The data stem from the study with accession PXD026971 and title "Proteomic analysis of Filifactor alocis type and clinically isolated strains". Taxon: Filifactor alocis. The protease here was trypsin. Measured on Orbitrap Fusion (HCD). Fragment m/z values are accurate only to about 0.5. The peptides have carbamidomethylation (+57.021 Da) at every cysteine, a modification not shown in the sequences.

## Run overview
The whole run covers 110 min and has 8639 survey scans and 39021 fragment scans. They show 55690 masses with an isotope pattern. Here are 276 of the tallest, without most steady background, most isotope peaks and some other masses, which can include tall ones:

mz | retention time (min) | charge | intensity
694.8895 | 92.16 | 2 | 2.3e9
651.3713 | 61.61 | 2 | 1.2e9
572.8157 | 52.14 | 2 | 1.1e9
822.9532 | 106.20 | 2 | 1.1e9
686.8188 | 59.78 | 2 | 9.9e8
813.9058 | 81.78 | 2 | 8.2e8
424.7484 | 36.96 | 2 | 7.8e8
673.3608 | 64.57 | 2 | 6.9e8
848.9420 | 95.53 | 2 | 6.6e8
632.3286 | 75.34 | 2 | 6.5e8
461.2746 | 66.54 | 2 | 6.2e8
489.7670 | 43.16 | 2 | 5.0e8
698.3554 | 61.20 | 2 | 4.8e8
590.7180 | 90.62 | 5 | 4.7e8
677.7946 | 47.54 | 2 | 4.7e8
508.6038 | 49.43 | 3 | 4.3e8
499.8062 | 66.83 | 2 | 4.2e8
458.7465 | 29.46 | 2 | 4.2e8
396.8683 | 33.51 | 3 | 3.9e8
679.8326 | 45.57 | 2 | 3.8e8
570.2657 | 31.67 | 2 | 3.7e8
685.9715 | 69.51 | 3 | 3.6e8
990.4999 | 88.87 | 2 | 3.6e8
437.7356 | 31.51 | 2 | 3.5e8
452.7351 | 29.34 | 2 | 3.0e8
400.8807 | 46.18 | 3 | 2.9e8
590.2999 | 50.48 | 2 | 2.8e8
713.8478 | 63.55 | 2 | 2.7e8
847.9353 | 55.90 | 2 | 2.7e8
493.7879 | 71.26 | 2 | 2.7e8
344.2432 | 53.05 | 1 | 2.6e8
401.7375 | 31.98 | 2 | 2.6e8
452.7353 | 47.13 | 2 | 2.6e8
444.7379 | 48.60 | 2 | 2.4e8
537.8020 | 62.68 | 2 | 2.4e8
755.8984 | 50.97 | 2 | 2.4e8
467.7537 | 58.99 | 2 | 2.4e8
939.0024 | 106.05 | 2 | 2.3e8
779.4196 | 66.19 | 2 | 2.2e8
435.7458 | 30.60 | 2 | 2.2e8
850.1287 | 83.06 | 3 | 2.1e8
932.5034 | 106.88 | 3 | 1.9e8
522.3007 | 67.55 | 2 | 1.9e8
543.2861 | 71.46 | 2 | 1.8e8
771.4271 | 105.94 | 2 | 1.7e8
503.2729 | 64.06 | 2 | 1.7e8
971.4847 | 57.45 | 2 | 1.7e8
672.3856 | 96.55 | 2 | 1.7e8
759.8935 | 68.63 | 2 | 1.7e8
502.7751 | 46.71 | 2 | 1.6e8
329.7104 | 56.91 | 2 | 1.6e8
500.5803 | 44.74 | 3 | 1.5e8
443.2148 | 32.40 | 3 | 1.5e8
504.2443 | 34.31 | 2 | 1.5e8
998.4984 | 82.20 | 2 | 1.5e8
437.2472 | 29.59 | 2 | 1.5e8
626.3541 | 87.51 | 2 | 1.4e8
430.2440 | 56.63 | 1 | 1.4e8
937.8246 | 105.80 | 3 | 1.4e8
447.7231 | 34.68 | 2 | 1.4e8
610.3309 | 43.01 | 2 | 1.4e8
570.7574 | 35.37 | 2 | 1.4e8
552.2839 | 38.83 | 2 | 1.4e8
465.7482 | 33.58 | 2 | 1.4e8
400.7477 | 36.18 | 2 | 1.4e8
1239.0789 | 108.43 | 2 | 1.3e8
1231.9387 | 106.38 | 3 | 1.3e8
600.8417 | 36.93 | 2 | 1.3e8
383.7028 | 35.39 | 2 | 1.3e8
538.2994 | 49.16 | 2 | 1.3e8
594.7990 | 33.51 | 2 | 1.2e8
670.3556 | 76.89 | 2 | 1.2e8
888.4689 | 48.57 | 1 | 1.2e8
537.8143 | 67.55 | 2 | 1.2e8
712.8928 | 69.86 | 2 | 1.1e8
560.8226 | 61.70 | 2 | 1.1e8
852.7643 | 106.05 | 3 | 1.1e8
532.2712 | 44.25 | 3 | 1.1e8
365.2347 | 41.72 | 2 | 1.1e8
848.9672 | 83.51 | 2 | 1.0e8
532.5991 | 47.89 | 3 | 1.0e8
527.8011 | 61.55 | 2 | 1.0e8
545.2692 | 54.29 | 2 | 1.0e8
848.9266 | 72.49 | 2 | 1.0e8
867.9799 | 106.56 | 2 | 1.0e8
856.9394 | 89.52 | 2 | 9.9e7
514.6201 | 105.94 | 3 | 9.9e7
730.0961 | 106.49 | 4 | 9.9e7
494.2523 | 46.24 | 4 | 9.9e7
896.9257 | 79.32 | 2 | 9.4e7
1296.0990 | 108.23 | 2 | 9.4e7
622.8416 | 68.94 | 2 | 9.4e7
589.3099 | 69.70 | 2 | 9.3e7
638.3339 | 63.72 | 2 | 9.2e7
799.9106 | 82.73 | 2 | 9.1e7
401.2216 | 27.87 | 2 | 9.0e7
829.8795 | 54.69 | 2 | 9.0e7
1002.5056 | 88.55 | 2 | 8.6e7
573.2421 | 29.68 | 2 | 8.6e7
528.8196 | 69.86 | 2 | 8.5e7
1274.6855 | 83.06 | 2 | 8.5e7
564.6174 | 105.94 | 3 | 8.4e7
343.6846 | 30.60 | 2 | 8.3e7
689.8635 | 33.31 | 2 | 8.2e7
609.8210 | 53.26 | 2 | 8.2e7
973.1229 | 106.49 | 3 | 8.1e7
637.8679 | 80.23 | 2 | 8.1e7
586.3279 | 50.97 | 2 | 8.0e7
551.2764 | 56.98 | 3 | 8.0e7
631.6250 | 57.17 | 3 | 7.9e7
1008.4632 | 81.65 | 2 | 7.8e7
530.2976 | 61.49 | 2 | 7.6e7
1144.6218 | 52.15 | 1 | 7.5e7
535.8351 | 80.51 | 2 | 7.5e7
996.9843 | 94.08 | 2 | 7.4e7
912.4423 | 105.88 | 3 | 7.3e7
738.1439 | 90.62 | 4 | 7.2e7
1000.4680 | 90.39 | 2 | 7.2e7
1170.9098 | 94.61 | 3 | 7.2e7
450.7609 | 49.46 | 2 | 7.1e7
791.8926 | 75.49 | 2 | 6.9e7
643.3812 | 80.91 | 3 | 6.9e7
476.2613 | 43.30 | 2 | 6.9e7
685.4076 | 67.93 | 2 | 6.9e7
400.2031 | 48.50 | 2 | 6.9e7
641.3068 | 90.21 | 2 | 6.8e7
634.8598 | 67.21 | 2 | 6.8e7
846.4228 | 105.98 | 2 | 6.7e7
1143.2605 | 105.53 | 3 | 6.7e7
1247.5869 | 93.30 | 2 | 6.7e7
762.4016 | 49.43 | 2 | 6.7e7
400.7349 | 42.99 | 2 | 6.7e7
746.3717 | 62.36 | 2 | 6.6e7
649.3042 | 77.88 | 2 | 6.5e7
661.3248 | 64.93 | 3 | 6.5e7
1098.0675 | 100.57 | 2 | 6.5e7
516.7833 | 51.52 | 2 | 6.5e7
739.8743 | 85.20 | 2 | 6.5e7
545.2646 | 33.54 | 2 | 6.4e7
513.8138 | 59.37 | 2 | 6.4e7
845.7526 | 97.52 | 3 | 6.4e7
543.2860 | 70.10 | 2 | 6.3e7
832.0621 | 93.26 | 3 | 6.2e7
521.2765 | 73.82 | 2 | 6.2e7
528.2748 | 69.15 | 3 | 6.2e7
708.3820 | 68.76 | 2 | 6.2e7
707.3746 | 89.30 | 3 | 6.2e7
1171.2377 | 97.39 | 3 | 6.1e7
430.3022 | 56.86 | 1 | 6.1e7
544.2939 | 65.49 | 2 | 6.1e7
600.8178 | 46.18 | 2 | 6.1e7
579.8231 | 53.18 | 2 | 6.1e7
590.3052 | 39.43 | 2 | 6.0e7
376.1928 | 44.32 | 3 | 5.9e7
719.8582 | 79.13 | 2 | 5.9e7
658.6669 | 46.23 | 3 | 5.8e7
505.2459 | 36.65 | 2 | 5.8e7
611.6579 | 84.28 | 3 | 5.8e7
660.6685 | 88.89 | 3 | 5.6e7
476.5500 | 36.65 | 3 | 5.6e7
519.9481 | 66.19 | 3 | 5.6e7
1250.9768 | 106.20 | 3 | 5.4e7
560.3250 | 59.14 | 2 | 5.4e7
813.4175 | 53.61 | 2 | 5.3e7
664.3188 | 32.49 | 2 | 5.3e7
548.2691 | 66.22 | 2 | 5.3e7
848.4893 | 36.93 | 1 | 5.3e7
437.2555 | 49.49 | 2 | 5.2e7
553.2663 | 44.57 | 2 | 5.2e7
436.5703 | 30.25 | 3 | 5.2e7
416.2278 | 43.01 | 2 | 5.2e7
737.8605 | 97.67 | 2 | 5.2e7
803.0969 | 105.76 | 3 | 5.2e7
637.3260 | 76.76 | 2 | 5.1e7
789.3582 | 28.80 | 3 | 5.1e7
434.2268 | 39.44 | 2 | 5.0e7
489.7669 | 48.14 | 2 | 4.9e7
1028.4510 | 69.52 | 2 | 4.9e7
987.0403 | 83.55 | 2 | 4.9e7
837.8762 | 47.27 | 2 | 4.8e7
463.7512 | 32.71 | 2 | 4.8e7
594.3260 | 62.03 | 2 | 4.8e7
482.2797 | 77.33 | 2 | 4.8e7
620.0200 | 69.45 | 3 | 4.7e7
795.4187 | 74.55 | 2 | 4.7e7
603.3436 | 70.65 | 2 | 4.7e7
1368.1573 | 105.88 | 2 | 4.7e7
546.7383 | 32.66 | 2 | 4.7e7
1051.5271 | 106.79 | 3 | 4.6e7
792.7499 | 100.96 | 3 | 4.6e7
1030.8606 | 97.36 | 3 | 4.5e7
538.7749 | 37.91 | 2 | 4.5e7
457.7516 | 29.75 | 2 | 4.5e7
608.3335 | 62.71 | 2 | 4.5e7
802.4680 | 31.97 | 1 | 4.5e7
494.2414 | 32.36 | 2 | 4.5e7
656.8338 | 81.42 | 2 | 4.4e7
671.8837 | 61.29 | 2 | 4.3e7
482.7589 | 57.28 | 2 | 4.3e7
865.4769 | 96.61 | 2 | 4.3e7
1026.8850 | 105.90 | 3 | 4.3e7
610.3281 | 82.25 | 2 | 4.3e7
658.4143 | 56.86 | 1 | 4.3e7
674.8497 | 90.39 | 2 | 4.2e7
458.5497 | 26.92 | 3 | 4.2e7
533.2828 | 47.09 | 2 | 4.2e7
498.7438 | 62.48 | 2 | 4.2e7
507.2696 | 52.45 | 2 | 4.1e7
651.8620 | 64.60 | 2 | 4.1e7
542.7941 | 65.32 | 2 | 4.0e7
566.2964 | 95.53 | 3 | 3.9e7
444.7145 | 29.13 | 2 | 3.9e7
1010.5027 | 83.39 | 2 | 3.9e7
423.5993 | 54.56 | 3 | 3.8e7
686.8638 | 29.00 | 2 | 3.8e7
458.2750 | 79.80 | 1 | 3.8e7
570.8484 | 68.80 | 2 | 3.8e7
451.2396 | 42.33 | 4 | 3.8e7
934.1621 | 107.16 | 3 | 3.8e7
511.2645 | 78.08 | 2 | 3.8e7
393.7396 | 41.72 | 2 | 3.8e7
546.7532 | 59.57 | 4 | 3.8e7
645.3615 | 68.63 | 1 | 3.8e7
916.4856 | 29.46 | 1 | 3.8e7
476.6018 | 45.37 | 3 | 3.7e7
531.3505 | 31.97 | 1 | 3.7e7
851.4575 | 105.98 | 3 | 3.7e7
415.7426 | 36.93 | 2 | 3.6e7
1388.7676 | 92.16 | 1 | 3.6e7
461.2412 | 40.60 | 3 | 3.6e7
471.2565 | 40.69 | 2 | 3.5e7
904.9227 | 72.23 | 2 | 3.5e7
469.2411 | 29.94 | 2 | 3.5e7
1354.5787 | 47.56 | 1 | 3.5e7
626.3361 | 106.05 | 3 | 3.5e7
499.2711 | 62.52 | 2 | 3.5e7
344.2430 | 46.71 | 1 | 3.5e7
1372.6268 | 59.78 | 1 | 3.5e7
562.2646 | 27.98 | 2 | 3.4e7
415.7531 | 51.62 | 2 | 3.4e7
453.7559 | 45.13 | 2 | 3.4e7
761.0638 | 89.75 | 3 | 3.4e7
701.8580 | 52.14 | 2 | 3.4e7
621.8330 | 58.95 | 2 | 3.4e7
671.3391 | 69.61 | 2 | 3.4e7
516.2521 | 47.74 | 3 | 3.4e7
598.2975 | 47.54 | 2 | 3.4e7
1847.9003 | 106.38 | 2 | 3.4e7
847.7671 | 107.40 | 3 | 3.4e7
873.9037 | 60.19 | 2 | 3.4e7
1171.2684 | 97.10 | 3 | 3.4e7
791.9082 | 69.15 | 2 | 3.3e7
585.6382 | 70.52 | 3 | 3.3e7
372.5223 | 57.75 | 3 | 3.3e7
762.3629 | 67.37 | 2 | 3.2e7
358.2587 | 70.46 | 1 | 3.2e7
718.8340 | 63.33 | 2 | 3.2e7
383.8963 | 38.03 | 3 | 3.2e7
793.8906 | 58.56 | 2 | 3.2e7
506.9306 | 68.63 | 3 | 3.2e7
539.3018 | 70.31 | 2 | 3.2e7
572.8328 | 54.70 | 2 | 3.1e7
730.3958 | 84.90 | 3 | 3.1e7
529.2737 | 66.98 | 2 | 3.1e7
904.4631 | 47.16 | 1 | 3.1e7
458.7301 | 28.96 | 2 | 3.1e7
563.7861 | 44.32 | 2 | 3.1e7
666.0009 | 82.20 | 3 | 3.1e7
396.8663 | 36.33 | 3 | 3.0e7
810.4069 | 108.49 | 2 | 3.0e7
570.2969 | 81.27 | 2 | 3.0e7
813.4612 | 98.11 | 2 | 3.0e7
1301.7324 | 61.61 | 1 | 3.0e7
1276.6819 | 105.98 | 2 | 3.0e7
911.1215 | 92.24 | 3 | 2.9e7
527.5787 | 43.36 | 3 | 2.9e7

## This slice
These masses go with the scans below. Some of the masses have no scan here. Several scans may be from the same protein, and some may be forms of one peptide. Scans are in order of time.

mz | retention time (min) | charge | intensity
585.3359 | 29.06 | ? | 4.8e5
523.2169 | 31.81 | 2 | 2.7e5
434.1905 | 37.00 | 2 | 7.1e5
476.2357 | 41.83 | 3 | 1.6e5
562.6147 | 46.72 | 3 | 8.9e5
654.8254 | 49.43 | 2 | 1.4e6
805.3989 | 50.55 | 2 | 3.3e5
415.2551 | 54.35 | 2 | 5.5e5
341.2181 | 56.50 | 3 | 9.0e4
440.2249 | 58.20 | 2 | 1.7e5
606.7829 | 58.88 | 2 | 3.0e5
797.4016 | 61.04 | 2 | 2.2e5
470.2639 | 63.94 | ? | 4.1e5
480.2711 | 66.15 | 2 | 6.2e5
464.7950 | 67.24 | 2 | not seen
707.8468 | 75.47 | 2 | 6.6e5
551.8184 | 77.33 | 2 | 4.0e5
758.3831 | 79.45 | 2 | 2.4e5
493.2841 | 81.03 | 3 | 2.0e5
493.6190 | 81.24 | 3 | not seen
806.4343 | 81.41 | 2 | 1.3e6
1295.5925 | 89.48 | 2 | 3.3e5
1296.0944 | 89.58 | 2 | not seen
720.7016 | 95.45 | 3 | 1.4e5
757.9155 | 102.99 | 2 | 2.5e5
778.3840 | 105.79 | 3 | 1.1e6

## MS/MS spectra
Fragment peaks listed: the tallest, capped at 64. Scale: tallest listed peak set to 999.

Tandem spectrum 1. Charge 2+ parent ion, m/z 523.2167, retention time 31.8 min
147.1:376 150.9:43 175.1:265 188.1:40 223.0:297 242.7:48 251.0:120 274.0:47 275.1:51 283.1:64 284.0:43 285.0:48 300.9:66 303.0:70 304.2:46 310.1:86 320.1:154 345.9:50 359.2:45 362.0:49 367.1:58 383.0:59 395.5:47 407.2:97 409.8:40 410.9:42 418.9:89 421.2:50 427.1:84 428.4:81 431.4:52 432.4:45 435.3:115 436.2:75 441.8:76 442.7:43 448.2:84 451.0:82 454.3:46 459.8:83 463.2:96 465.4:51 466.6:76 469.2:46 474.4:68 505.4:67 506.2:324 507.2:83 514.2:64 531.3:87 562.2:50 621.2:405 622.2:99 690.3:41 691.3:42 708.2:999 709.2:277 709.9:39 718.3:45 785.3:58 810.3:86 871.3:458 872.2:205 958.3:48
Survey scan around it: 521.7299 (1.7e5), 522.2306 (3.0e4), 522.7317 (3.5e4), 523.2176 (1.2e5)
Explained peaks: 435.3 -> y3, 506.2 -> y4, 621.2 -> y5, 708.2 -> y6, 690.3 -> y6-H2O, 691.3 -> y6-NH3, 427.1 -> y7-H2O^2+, 320.1 -> b3-H2O, 407.2 -> b4-H2O, 147.1 -> a2, 310.1 -> a3, 175.1 -> y1 or b2, 871.3 -> y7 or b8, 514.2 -> p-H2O^2+, 507.2 -> y4 M+1, 622.2 -> y5 M+1, 709.2 -> y6 M+1
First choice: SSYSDAMER (confidence 99%)
From: DNA gyrase subunit A (gyrA, D6GSU6)

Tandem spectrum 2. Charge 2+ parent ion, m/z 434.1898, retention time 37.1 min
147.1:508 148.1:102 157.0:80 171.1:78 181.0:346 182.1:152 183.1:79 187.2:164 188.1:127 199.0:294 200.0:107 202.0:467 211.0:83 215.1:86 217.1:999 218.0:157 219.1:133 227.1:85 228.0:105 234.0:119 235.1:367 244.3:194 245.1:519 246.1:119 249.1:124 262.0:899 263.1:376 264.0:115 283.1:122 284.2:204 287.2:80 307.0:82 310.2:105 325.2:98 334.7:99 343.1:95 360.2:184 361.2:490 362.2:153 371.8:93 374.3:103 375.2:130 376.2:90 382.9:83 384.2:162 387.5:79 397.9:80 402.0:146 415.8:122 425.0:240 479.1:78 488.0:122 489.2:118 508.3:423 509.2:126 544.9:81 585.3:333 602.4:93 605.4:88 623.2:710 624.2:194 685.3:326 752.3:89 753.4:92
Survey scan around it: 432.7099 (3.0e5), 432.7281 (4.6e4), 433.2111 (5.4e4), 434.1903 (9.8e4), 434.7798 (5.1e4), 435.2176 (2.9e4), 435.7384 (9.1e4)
Explained peaks: 147.1 -> y1, 262.0 -> y2, 361.2 -> y3, 508.3 -> y4, 623.2 -> y5, 752.3 -> y6, 245.1 -> b2, 360.2 -> b3, 227.1 -> b2-H2O, 217.1 -> a2, 479.1 -> a4, 362.2 -> y3 M+1, 509.2 -> y4 M+1, 624.2 -> y5 M+1
First choice: DEDFVDK (confidence 99%)
From: DNA gyrase subunit A (gyrA, D6GSU6)

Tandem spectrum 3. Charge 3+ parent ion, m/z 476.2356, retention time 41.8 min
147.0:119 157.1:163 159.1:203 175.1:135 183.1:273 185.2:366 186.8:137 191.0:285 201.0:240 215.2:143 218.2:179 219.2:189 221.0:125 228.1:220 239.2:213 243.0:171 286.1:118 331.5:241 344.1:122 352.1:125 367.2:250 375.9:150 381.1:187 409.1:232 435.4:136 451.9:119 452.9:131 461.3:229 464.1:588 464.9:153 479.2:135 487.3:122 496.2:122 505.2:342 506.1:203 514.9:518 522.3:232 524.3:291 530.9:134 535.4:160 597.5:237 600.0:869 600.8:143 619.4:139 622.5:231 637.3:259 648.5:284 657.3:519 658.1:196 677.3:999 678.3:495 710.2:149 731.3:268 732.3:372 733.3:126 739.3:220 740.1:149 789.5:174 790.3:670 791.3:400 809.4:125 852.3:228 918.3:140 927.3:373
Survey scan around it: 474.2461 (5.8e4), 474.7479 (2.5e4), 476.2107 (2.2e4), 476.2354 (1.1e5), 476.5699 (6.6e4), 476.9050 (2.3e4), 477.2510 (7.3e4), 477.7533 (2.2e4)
Explained peaks: 175.1 -> y1, 505.2 -> y4, 677.3 -> y6, 790.3 -> y7, 927.3 -> y8, 464.1 -> y8^2+, 514.9 -> y9^2+, 600.0 -> y11^2+, 657.3 -> y12^2+, 286.1 -> b3, 637.3 -> b6, 381.1 -> b4-H2O or y10^3+, 678.3 -> y6 M+1, 791.3 -> y7 M+1
First choice: IDGITHIGDESNR (confidence 99%)
From: DNA gyrase subunit A (gyrA, D6GSU6)

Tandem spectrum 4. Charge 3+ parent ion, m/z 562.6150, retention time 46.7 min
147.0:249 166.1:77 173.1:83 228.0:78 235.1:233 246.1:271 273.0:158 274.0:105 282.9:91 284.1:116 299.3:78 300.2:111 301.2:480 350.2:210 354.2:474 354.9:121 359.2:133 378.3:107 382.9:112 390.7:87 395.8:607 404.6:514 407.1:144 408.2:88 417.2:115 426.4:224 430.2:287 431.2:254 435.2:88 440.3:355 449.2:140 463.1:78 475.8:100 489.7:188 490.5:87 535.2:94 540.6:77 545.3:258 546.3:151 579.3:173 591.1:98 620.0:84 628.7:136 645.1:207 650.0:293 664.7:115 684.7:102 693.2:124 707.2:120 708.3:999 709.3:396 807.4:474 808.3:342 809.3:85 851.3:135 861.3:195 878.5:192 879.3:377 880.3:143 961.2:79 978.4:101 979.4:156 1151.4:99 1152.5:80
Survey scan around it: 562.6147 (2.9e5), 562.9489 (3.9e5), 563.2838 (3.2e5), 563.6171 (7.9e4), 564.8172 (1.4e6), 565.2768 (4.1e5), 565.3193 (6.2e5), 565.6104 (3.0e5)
Explained peaks: 147.0 -> y1, 246.1 -> y2, 359.2 -> y3, 430.2 -> y4, 545.3 -> y5, 708.3 -> y6, 807.4 -> y7, 878.5 -> y8, 979.4 -> y9, 1151.4 -> y11, 693.2 -> y13^2+, 301.2 -> b2, 535.2 -> b4, 707.2 -> b6, 354.2 -> b6^2+, 879.3 -> b8, 440.3 -> b8^2+, 978.4 -> b9, 489.7 -> b9^2+, 628.7 -> b11^2+, 664.7 -> b12^2+, 228.0 -> y2-H2O, 861.3 -> b8-H2O, 273.0 -> a2 or y5^2+, 404.6 -> b7^2+ or y7^2+, 709.3 -> y6 M+1, 880.3 -> b8 M+1, 1152.5 -> y11 M+1
First choice: YHPHGDTAVYDALVK (confidence 99%)
From: DNA gyrase subunit A (gyrA, D6GSU6)

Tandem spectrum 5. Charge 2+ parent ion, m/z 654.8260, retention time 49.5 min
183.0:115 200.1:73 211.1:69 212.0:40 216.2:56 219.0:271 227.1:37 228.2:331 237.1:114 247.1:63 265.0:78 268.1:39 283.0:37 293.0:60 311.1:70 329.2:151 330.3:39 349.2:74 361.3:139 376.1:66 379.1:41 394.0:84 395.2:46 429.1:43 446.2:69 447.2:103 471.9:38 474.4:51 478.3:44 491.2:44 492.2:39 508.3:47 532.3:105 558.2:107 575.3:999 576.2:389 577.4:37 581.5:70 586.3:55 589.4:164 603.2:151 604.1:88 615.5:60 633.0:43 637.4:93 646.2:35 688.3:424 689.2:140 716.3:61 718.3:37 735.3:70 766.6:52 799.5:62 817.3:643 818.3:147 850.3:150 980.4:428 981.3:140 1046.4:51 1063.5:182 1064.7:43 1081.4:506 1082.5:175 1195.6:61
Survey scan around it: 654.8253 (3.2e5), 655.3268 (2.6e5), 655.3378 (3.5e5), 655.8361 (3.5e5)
Explained peaks: 349.2 -> y3, 478.3 -> y4, 575.3 -> y5, 688.3 -> y6, 817.3 -> y7, 980.4 -> y8, 1081.4 -> y9, 1195.6 -> y10, 228.2 -> b2, 329.2 -> b3, 492.2 -> b4, 558.2 -> y5-NH3, 799.5 -> y7-H2O, 1063.5 -> y9-H2O, 532.3 -> y9-H2O^2+, 589.4 -> y10-H2O^2+, 211.1 -> b2-NH3, 311.1 -> b3-H2O, 603.2 -> b5-H2O, 716.3 -> b6-H2O, 200.1 -> a2, 576.2 -> y5 M+1, 689.2 -> y6 M+1, 818.3 -> y7 M+1, 981.3 -> y8 M+1, 1082.5 -> y9 M+1
First choice: LNTYEIPESSR (confidence 99%)
From: DNA gyrase subunit A (gyrA, D6GSU6)

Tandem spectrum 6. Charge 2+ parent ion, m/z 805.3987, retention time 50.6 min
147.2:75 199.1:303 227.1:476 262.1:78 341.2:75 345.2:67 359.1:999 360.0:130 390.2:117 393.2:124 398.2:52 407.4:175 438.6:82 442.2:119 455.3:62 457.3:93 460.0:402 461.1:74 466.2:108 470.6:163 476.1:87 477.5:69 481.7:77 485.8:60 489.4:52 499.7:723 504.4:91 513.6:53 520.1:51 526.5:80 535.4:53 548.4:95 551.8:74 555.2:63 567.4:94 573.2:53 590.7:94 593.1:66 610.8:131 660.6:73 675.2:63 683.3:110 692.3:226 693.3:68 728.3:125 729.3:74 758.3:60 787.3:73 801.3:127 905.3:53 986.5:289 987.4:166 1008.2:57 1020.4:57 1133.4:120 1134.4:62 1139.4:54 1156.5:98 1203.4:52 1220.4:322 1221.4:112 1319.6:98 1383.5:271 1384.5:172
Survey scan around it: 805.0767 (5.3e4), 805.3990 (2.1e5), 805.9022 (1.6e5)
Explained peaks: 147.2 -> y1, 262.1 -> y2, 359.1 -> y3, 460.0 -> y4, 573.2 -> y5, 801.3 -> y7, 986.5 -> y9, 1133.4 -> y10, 567.4 -> y10^2+, 1220.4 -> y11, 610.8 -> y11^2+, 1383.5 -> y12, 692.3 -> y12^2+, 227.1 -> b2, 390.2 -> b3, 341.2 -> y3-H2O, 442.2 -> y4-H2O, 555.2 -> y5-H2O, 1203.4 -> y11-NH3, 683.3 -> y12-H2O^2+, 905.3 -> b8-H2O, 1020.4 -> b9-NH3, 199.1 -> a2, 360.0 -> y3 M+1, 461.1 -> y4 M+1, 987.4 -> y9 M+1, 1134.4 -> y10 M+1, 1221.4 -> y11 M+1, 1384.5 -> y12 M+1
First choice: ILYSM(+15.99)GQNNLTPDK (confidence 99%)
From: DNA gyrase subunit A (gyrA, D6GSU6)

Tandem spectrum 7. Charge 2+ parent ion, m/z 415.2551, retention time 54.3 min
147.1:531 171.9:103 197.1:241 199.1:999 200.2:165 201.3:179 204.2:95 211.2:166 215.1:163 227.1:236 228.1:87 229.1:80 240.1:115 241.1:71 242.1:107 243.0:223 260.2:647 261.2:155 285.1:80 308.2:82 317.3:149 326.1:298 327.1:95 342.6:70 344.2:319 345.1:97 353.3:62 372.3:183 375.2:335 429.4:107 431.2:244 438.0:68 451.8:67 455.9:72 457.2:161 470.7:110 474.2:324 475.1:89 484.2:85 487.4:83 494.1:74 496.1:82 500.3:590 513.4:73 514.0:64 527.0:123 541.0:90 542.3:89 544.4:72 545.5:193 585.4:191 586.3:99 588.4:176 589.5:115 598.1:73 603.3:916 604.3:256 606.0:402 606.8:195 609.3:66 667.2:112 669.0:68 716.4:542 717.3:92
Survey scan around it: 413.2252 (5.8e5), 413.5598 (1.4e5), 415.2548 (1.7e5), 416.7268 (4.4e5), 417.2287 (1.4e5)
Explained peaks: 147.1 -> y1, 260.2 -> y2, 375.2 -> y3, 474.2 -> y4, 603.3 -> y5, 716.4 -> y6, 227.1 -> b2, 242.1 -> y2-H2O, 457.2 -> y4-NH3, 199.1 -> a2, 475.1 -> y4 M+1, 604.3 -> y5 M+1, 717.3 -> y6 M+1
First choice: IIEVDLK (confidence 99%)
From: DNA gyrase subunit A (gyrA, D6GSU6)

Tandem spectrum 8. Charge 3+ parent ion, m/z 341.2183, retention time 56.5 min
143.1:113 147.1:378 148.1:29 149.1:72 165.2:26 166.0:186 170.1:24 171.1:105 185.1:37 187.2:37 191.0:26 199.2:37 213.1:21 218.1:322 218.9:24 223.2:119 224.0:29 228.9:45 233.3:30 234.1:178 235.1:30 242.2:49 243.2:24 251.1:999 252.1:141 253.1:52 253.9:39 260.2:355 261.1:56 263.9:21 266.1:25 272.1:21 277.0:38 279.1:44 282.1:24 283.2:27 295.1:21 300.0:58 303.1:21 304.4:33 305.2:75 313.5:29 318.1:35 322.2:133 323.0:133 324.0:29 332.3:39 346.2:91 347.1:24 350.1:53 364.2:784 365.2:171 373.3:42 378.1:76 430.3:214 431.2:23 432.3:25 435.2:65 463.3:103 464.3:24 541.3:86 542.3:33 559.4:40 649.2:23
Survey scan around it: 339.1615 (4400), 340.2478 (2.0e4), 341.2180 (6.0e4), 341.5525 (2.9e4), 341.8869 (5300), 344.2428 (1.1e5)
Explained peaks: 147.1 -> y1, 260.2 -> y2, 373.3 -> y3, 430.3 -> y4, 559.4 -> y5, 251.1 -> b2, 364.2 -> b3, 463.3 -> b4, 541.3 -> y5-H2O, 234.1 -> b2-NH3, 346.2 -> b3-H2O, 223.2 -> a2 or b4-H2O^2+, 365.2 -> b3 M+1, 431.2 -> y4 M+1, 464.3 -> b4 M+1
First choice: IHLVEGLLK (confidence 99%)
From: DNA gyrase subunit A (gyrA, D6GSU6)

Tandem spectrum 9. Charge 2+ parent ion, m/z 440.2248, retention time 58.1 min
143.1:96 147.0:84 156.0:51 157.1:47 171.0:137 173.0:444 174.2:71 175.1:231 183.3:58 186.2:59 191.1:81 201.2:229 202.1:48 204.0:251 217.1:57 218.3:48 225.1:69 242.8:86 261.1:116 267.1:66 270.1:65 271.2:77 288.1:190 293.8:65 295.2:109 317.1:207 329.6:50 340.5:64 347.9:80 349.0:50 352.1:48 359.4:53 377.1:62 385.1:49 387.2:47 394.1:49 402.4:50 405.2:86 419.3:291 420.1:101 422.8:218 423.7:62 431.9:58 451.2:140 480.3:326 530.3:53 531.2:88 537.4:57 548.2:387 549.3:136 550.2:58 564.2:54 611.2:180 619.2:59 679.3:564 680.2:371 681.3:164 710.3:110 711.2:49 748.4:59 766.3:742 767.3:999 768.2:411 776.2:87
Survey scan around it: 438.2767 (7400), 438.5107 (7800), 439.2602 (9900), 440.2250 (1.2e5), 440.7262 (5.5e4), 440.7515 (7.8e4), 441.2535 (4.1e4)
Explained peaks: 175.1 -> y1, 288.1 -> y2, 419.3 -> y3, 548.2 -> y4, 679.3 -> y5, 766.3 -> y6, 201.2 -> b2, 270.1 -> y2-H2O, 271.2 -> y2-NH3, 530.3 -> y4-H2O, 748.4 -> y6-H2O, 173.0 -> a2, 564.2 -> a5, 420.1 -> y3 M+1, 549.3 -> y4 M+1
First choice: LSMEMLR (confidence 98%)
From: DNA gyrase subunit A (gyrA, D6GSU6)

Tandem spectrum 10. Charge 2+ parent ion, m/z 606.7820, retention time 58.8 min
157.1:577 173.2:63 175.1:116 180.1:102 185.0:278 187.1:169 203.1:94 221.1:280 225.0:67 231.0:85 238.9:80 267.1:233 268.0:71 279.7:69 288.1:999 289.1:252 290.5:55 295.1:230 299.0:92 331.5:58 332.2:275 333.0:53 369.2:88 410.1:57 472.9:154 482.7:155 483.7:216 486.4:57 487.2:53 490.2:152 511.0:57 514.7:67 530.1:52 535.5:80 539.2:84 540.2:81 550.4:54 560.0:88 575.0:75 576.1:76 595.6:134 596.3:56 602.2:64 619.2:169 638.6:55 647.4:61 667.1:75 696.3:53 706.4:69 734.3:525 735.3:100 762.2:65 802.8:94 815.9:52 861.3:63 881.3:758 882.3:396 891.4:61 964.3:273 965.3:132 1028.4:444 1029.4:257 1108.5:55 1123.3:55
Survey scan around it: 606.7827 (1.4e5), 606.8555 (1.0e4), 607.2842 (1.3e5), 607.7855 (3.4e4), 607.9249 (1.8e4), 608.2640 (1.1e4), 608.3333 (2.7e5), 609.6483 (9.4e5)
Explained peaks: 175.1 -> y1, 288.1 -> y2, 490.2 -> y4, 619.2 -> y5, 734.3 -> y6, 881.3 -> y7, 1028.4 -> y8, 514.7 -> y8^2+, 185.0 -> b2, 332.2 -> b3, 602.2 -> y5-NH3, 157.1 -> a2 or y1-H2O, 735.3 -> y6 M+1, 882.3 -> y7 M+1, 1029.4 -> y8 M+1
First choice: AIM(+15.99)FDESDIR (confidence 99%)
From: DNA gyrase subunit A (gyrA, D6GSU6)

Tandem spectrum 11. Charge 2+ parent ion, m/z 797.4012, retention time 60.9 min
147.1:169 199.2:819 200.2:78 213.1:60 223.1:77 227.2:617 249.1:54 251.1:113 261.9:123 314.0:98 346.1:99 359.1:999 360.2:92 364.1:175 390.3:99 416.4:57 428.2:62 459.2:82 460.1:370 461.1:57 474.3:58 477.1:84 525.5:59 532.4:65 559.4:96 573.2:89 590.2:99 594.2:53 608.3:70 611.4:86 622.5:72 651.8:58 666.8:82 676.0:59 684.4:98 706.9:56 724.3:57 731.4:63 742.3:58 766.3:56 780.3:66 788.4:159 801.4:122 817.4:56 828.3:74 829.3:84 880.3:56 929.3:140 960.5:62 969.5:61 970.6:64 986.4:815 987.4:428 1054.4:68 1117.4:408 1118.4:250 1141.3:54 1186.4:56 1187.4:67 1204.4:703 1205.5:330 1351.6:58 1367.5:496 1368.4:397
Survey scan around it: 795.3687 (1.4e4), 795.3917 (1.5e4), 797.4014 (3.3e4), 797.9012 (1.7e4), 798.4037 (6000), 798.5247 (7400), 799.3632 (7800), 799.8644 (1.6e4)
Compared with scan 6, this peptide measures about 15.99 Da lighter. Shared peaks include scan 6's b3, y1, y2, y3, y4, y5, y7 and y9. Moved by the same mass, divided by the ion's charge: that scan's y10 to 1117.4, y10^2+ to 559.4, y11 to 1204.4, y12 to 1367.5, y12^2+ to 684.4.
Explained peaks: 147.1 -> y1, 261.9 -> y2, 359.1 -> y3, 460.1 -> y4, 573.2 -> y5, 801.4 -> y7, 929.3 -> y8, 986.4 -> y9, 1117.4 -> y10, 559.4 -> y10^2+, 1204.4 -> y11, 1367.5 -> y12, 684.4 -> y12^2+, 227.2 -> b2, 390.3 -> b3, 477.1 -> b4, 608.3 -> b5, 1186.4 -> y11-H2O, 1187.4 -> y11-NH3, 459.2 -> b4-H2O, 590.2 -> b5-H2O, 199.2 -> a2, 788.4 -> p-H2O^2+, 360.2 -> y3 M+1, 461.1 -> y4 M+1, 987.4 -> y9 M+1, 1118.4 -> y10 M+1, 1205.5 -> y11 M+1, 1368.4 -> y12 M+1
First choice: ILYSMGQNNLTPDK (confidence 99%)
From: DNA gyrase subunit A (gyrA, D6GSU6)

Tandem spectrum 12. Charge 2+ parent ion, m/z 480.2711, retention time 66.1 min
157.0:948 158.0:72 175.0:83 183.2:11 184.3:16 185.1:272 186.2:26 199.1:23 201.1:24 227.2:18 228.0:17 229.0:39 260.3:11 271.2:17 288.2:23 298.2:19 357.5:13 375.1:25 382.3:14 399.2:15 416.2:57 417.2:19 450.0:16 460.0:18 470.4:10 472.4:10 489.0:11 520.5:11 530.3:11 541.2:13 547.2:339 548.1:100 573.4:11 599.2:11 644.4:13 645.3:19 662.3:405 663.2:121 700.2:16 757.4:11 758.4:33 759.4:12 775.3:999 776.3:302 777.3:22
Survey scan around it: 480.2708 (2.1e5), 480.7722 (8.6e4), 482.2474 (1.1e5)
Explained peaks: 175.0 -> y1, 288.2 -> y2, 416.2 -> y3, 547.2 -> y4, 662.3 -> y5, 775.3 -> y6, 185.1 -> b2, 758.4 -> y6-NH3, 157.0 -> a2 or y1-H2O, 417.2 -> y3 M+1, 548.1 -> y4 M+1, 663.2 -> y5 M+1, 759.4 -> y6-NH3 M+1, 776.3 -> y6 M+1
First choice: AILDMQLR (confidence 99%)
From: DNA gyrase subunit A (gyrA, D6GSU6)

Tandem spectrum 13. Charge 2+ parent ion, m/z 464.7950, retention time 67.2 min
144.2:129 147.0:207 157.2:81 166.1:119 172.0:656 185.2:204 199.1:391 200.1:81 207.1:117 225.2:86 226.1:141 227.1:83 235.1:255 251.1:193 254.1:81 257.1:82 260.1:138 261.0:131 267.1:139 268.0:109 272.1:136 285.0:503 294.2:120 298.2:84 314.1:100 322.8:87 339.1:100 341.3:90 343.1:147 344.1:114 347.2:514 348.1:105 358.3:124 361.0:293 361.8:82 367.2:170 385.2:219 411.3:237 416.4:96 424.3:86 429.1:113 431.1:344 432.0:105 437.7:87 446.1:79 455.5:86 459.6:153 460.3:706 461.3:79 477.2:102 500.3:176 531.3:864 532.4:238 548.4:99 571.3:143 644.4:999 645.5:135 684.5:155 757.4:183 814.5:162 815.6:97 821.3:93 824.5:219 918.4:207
Explained peaks: 147.0 -> y1, 260.1 -> y2, 347.2 -> y3, 460.3 -> y4, 531.3 -> y5, 644.4 -> y6, 322.8 -> y6^2+, 757.4 -> y7, 814.5 -> y8, 172.0 -> b2, 285.0 -> b3, 267.1 -> b3-H2O, 257.1 -> a3, 461.3 -> y4 M+1, 532.4 -> y5 M+1, 645.5 -> y6 M+1, 815.6 -> y8 M+1
First choice: NGLIAISLK (confidence 99%)
From: DNA gyrase subunit A (gyrA, D6GSU6)

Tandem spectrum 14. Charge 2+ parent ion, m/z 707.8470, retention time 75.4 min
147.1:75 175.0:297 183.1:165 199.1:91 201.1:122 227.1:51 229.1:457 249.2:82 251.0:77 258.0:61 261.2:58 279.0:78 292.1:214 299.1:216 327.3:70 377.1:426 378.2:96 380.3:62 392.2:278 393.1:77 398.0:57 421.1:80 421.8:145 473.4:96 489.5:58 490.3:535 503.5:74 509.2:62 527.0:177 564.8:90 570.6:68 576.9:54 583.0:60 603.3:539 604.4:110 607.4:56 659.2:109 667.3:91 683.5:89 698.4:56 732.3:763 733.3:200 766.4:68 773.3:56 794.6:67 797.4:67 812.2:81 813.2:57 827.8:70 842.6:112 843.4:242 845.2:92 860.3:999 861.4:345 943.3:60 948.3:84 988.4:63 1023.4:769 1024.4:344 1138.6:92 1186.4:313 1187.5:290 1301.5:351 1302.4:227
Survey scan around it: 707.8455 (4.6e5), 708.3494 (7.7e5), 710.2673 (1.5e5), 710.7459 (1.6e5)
Explained peaks: 175.0 -> y1, 377.1 -> y3, 490.3 -> y4, 603.3 -> y5, 732.3 -> y6, 860.3 -> y7, 1023.4 -> y8, 1186.4 -> y9, 1301.5 -> y10, 229.1 -> b2, 392.2 -> b3, 812.2 -> b6, 843.4 -> y7-NH3, 421.8 -> y7-H2O^2+, 201.1 -> a2, 378.2 -> y3 M+1, 393.1 -> b3 M+1, 604.4 -> y5 M+1, 733.3 -> y6 M+1, 861.4 -> y7 M+1, 1024.4 -> y8 M+1, 1187.5 -> y9 M+1, 1302.4 -> y10 M+1
First choice: IDYYQEILSDR (confidence 99%)
From: DNA gyrase subunit A (gyrA, D6GSU6)

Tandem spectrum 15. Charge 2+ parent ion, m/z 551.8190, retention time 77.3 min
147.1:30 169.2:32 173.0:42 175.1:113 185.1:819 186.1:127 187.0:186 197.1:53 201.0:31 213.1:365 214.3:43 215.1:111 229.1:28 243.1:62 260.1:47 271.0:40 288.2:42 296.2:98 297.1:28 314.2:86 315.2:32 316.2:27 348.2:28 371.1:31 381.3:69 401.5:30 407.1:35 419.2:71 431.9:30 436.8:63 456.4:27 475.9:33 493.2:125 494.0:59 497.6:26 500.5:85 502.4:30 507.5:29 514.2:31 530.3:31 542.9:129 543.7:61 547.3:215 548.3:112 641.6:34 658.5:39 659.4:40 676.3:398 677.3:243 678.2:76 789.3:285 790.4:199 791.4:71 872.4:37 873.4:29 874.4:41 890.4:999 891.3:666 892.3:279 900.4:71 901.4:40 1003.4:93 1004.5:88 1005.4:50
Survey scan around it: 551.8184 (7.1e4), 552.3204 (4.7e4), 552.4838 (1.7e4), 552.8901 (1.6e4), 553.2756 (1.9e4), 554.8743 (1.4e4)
Explained peaks: 175.1 -> y1, 288.2 -> y2, 419.2 -> y3, 547.3 -> y4, 676.3 -> y5, 789.3 -> y6, 890.4 -> y7, 1003.4 -> y8, 213.1 -> b2, 314.2 -> b3, 530.3 -> y4-NH3, 872.4 -> y7-H2O, 493.2 -> y8-H2O^2+, 296.2 -> b3-H2O, 185.1 -> a2, 542.9 -> p-H2O^2+, 891.3 -> y7 M+1
First choice: VLTLEQMLR (confidence 99%)
From: DNA gyrase subunit A (gyrA, D6GSU6)

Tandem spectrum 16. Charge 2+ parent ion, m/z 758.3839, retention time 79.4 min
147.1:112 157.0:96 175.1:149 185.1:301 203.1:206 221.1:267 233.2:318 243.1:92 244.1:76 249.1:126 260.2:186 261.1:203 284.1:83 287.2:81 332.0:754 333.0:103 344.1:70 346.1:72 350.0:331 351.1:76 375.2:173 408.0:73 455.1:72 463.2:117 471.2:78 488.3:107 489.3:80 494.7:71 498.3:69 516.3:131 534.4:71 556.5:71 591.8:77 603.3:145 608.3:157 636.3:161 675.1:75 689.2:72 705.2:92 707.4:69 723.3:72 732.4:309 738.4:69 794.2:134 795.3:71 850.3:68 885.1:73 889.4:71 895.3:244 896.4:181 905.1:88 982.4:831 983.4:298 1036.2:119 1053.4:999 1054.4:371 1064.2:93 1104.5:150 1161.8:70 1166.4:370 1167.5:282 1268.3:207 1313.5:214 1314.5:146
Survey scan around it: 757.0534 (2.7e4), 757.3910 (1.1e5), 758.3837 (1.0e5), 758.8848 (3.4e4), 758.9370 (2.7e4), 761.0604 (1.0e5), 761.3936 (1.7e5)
Explained peaks: 147.1 -> y1, 260.2 -> y2, 375.2 -> y3, 488.3 -> y4, 603.3 -> y5, 732.4 -> y6, 982.4 -> y8, 1053.4 -> y9, 1166.4 -> y10, 1313.5 -> y11, 203.1 -> b2, 350.0 -> b3, 463.2 -> b4, 243.1 -> y2-NH3, 471.2 -> y4-NH3, 332.0 -> b3-H2O, 516.3 -> b5-H2O, 175.1 -> a2, 895.3 -> y7 or b8-H2O, 351.1 -> b3 M+1, 983.4 -> y8 M+1, 1054.4 -> y9 M+1, 1167.5 -> y10 M+1, 1314.5 -> y11 M+1
First choice: TTFLASYEDIDIK (confidence 99%)
From: DNA gyrase subunit A (gyrA, D6GSU6)

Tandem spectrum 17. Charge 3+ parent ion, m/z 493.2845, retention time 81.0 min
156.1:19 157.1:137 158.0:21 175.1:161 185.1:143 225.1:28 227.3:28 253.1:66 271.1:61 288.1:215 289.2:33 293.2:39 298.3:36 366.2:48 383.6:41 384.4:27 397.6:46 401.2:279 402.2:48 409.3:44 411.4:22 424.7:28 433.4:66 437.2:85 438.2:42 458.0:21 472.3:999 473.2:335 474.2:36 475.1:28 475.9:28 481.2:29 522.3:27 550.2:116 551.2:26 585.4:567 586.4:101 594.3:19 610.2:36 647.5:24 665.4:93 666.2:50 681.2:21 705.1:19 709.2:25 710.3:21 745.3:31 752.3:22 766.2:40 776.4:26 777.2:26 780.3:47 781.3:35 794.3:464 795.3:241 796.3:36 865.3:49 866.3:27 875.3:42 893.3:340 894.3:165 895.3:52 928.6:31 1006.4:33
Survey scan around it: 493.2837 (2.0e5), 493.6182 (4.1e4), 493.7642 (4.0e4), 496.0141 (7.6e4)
Explained peaks: 175.1 -> y1, 288.1 -> y2, 401.2 -> y3, 472.3 -> y4, 585.4 -> y5, 928.6 -> y8, 185.1 -> b2, 437.2 -> b4, 550.2 -> b5, 665.4 -> b6, 794.3 -> b7, 893.3 -> b8, 1006.4 -> b9, 157.1 -> a2 or y1-H2O, 402.2 -> y3 M+1, 473.2 -> y4 M+1, 551.2 -> b5 M+1, 586.4 -> y5 M+1, 666.2 -> b6 M+1, 795.3 -> b7 M+1, 894.3 -> b8 M+1
First choice: AIDHIDEVIAIIR (confidence 99%)
From: DNA gyrase subunit A (gyrA, D6GSU6)

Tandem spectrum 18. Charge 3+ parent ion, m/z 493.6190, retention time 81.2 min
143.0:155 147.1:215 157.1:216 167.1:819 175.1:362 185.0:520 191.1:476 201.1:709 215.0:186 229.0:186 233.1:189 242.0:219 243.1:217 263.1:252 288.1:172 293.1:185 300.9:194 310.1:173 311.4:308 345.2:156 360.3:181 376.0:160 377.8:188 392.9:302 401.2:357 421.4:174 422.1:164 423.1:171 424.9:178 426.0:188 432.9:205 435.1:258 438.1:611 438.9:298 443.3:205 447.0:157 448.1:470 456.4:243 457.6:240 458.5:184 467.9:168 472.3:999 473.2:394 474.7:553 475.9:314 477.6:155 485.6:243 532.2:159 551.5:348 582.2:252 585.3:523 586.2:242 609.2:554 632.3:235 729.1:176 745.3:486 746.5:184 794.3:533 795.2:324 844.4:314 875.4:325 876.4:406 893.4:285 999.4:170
Explained peaks: 175.1 -> y1, 288.1 -> y2, 401.2 -> y3, 201.1 -> y3^2+, 472.3 -> y4, 585.3 -> y5, 293.1 -> y5^2+, 185.0 -> b2, 794.3 -> b7, 893.4 -> b8, 167.1 -> b2-H2O, 532.2 -> b5-H2O, 157.1 -> a2, 473.2 -> y4 M+1, 586.2 -> y5 M+1, 795.2 -> b7 M+1
First choice: AIDHIDEVIAIIR isolated at M+1 (confidence 99%)
From: DNA gyrase subunit A (gyrA, D6GSU6)

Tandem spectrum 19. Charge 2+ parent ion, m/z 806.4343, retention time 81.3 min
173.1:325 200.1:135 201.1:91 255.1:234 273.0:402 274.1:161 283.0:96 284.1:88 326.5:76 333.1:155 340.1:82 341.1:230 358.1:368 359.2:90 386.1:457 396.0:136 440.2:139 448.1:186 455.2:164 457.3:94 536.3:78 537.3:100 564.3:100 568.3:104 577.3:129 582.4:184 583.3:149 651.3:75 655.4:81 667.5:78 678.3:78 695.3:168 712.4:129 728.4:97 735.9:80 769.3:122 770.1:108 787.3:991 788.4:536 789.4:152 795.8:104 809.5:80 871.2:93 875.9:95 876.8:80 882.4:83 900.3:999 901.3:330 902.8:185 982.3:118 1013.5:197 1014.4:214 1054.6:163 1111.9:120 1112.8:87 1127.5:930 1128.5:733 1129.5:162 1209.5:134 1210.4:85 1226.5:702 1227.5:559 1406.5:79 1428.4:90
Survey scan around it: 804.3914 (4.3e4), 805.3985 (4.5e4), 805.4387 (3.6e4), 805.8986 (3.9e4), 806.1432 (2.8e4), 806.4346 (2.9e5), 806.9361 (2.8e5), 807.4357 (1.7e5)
Explained peaks: 333.1 -> y3, 448.1 -> y4, 577.3 -> y5, 787.3 -> y7, 900.3 -> y8, 1013.5 -> y9, 1127.5 -> y10, 564.3 -> y10^2+, 1226.5 -> y11, 273.0 -> b3, 386.1 -> b4, 712.4 -> b7, 882.4 -> y8-H2O, 255.1 -> b3-H2O, 695.3 -> b7-NH3, 358.1 -> a4, 457.3 -> a5, 788.4 -> y7 M+1, 901.3 -> y8 M+1, 1128.5 -> y10 M+1, 1227.5 -> y11 M+1
First choice: GTNIVNILPLEDGEK (confidence 99%)
From: DNA gyrase subunit A (gyrA, D6GSU6)

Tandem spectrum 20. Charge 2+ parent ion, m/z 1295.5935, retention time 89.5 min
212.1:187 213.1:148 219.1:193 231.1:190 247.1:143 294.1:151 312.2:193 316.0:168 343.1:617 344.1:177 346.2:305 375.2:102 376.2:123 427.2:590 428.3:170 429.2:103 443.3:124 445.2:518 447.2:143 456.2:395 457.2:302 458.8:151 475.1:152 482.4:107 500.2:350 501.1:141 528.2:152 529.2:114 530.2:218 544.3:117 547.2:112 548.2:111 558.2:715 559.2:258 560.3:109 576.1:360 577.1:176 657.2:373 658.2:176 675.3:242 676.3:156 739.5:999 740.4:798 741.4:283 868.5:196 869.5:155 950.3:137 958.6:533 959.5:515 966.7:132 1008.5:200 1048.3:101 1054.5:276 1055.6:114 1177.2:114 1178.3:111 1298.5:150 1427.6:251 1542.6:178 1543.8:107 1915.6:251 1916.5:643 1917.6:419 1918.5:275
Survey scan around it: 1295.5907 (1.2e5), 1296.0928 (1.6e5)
Explained peaks: 343.1 -> y3, 456.2 -> y4, 739.5 -> y7, 868.5 -> y8, 1054.5 -> y9, 958.6 -> y16^2+, 231.1 -> b2, 445.2 -> b4, 576.1 -> b5, 675.3 -> b6, 312.2 -> b3-H2O, 427.2 -> b4-H2O, 558.2 -> b5-H2O, 657.2 -> b6-H2O, 428.3 -> b4-H2O M+1, 559.2 -> b5-H2O M+1, 577.1 -> b5 M+1, 658.2 -> b6-H2O M+1, 1055.6 -> y9 M+1
First choice: ETVDMVPNYDENEWEPSVLPAR (confidence 90%)
From: DNA gyrase subunit A (gyrA, D6GSU6)

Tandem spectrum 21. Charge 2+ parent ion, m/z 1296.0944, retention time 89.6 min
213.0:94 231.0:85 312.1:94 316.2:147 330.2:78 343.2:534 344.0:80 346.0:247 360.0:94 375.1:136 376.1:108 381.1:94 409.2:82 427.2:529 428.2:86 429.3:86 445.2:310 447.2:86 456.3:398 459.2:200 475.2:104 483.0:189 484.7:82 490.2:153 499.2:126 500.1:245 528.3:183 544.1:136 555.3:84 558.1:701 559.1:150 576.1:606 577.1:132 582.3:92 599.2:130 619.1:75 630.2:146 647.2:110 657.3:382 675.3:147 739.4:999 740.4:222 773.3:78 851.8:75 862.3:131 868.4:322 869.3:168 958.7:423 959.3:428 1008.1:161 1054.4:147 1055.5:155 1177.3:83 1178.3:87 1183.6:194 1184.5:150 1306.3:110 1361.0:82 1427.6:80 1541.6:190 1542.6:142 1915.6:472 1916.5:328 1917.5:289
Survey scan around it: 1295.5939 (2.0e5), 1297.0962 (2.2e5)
Explained peaks: 343.2 -> y3, 456.3 -> y4, 555.3 -> y5, 739.4 -> y7, 868.4 -> y8, 1054.4 -> y9, 1183.6 -> y10, 1541.6 -> y13, 1915.6 -> y16, 958.7 -> y16^2+, 1008.1 -> y17^2+, 231.0 -> b2, 330.2 -> b3, 445.2 -> b4, 576.1 -> b5, 675.3 -> b6, 213.0 -> b2-H2O, 312.1 -> b3-H2O, 427.2 -> b4-H2O, 558.1 -> b5-H2O, 657.3 -> b6-H2O, 647.2 -> a6, 428.2 -> b4-H2O M+1, 559.1 -> b5-H2O M+1, 577.1 -> b5 M+1, 740.4 -> y7 M+1, 1184.5 -> y10 M+1, 1542.6 -> y13 M+1, 1916.5 -> y16 M+1
First choice: ETVDMVPNYDENEWEPSVLPAR isolated at M+1 (confidence 98%)
From: DNA gyrase subunit A (gyrA, D6GSU6)

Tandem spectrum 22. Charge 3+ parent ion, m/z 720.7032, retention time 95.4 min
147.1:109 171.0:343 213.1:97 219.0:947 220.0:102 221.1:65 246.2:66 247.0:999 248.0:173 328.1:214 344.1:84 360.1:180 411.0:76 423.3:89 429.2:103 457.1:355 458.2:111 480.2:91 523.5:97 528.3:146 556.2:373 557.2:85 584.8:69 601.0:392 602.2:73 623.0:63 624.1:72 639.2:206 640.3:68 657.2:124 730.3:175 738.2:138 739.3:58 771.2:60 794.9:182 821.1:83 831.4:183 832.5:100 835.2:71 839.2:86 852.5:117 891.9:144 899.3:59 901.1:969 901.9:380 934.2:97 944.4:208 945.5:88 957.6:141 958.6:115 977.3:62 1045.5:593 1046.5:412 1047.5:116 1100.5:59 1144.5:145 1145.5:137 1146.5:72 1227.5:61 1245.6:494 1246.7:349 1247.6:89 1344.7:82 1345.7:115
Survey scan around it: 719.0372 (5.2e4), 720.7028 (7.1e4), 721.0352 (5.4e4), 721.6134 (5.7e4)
Explained peaks: 147.1 -> y1, 423.3 -> y3, 480.2 -> y4, 730.3 -> y6, 831.4 -> y7, 944.4 -> y8, 1045.5 -> y9, 523.5 -> y9^2+, 1144.5 -> y10, 1245.6 -> y11, 1344.7 -> y12, 794.9 -> y14^2+, 852.5 -> y15^2+, 901.1 -> y16^2+, 601.0 -> y16^3+, 957.6 -> y17^2+, 247.0 -> b2, 360.1 -> b3, 457.1 -> b4, 891.9 -> y16-H2O^2+, 219.0 -> a2, 458.2 -> b4 M+1, 832.5 -> y7 M+1, 945.5 -> y8 M+1, 1046.5 -> y9 M+1, 1246.7 -> y11 M+1
First choice: DMIPDDEVTVTLTHLGYIK (confidence 99%)
From: DNA gyrase subunit A (gyrA, D6GSU6)

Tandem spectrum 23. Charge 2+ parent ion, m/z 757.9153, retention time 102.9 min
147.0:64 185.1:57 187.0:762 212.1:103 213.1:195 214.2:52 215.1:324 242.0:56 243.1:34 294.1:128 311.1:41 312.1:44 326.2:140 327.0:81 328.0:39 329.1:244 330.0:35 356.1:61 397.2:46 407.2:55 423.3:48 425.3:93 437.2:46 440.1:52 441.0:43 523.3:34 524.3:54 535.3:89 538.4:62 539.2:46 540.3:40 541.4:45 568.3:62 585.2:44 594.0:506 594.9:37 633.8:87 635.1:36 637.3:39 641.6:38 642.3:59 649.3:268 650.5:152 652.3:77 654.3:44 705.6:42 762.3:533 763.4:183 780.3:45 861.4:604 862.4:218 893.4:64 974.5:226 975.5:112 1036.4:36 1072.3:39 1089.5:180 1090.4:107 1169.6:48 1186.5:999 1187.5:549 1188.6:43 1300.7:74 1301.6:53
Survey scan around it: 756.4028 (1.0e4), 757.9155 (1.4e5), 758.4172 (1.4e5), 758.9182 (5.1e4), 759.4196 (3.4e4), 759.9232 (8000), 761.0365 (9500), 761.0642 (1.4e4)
Explained peaks: 147.0 -> y1, 294.1 -> y2, 407.2 -> y3, 535.3 -> y4, 649.3 -> y5, 762.3 -> y6, 861.4 -> y7, 974.5 -> y8, 1089.5 -> y9, 1186.5 -> y10, 594.0 -> y10^2+, 1300.7 -> y11, 215.1 -> b2, 329.1 -> b3, 654.3 -> b6, 1169.6 -> y10-NH3, 311.1 -> b3-H2O, 312.1 -> b3-NH3, 524.3 -> b5-NH3, 637.3 -> b6-NH3, 187.0 -> a2, 763.4 -> y6 M+1, 862.4 -> y7 M+1, 975.5 -> y8 M+1, 1187.5 -> y10 M+1, 1301.6 -> y11 M+1
First choice: DVNPDIVLNQLFK (confidence 99%)
From: DNA gyrase subunit A (gyrA, D6GSU6)

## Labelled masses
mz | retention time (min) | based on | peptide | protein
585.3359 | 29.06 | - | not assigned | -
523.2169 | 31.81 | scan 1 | SSYSDAMER | gyrA
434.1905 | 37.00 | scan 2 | DEDFVDK | gyrA
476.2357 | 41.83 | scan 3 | IDGITHIGDESNR | gyrA
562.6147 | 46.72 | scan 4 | YHPHGDTAVYDALVK | gyrA
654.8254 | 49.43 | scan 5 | LNTYEIPESSR | gyrA
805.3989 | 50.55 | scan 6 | ILYSM(+15.99)GQNNLTPDK | gyrA
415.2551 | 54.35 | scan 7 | IIEVDLK | gyrA
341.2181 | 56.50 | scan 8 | IHLVEGLLK | gyrA
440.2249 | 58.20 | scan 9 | LSMEMLR | gyrA
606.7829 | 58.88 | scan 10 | AIM(+15.99)FDESDIR | gyrA
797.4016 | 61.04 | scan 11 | ILYSMGQNNLTPDK | gyrA
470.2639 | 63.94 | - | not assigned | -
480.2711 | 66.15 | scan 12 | AILDMQLR | gyrA
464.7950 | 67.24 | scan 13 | NGLIAISLK | gyrA
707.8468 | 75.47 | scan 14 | IDYYQEILSDR | gyrA
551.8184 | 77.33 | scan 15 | VLTLEQMLR | gyrA
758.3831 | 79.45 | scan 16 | TTFLASYEDIDIK | gyrA
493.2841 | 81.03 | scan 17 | AIDHIDEVIAIIR | gyrA
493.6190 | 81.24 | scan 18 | AIDHIDEVIAIIR isolated at M+1 | gyrA
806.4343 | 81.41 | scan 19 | GTNIVNILPLEDGEK | gyrA
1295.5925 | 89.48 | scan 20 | ETVDMVPNYDENEWEPSVLPAR | gyrA
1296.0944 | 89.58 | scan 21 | ETVDMVPNYDENEWEPSVLPAR isolated at M+1 | gyrA
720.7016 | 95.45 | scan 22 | DMIPDDEVTVTLTHLGYIK | gyrA
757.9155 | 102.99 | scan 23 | DVNPDIVLNQLFK | gyrA
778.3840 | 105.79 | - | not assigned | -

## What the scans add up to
- Scans 1, 2, 3, 4, 5, 6, 7, 8, 9, 10, 11, 12, 13, 14, 15, 16, 17, 18, 19, 20, 21, 22 and 23: 20 peptides of DNA gyrase subunit A (gyrA, D6GSU6). These scans cover residues 10-16, 50-63, 79-93, 132-138, 143-164, 287-299, 311-323, 345-353, 378-408, 422-429, 450-460, 484-515, 539-545, 567-577, 581-595, 635-643 and 669-678 of its 812 residues.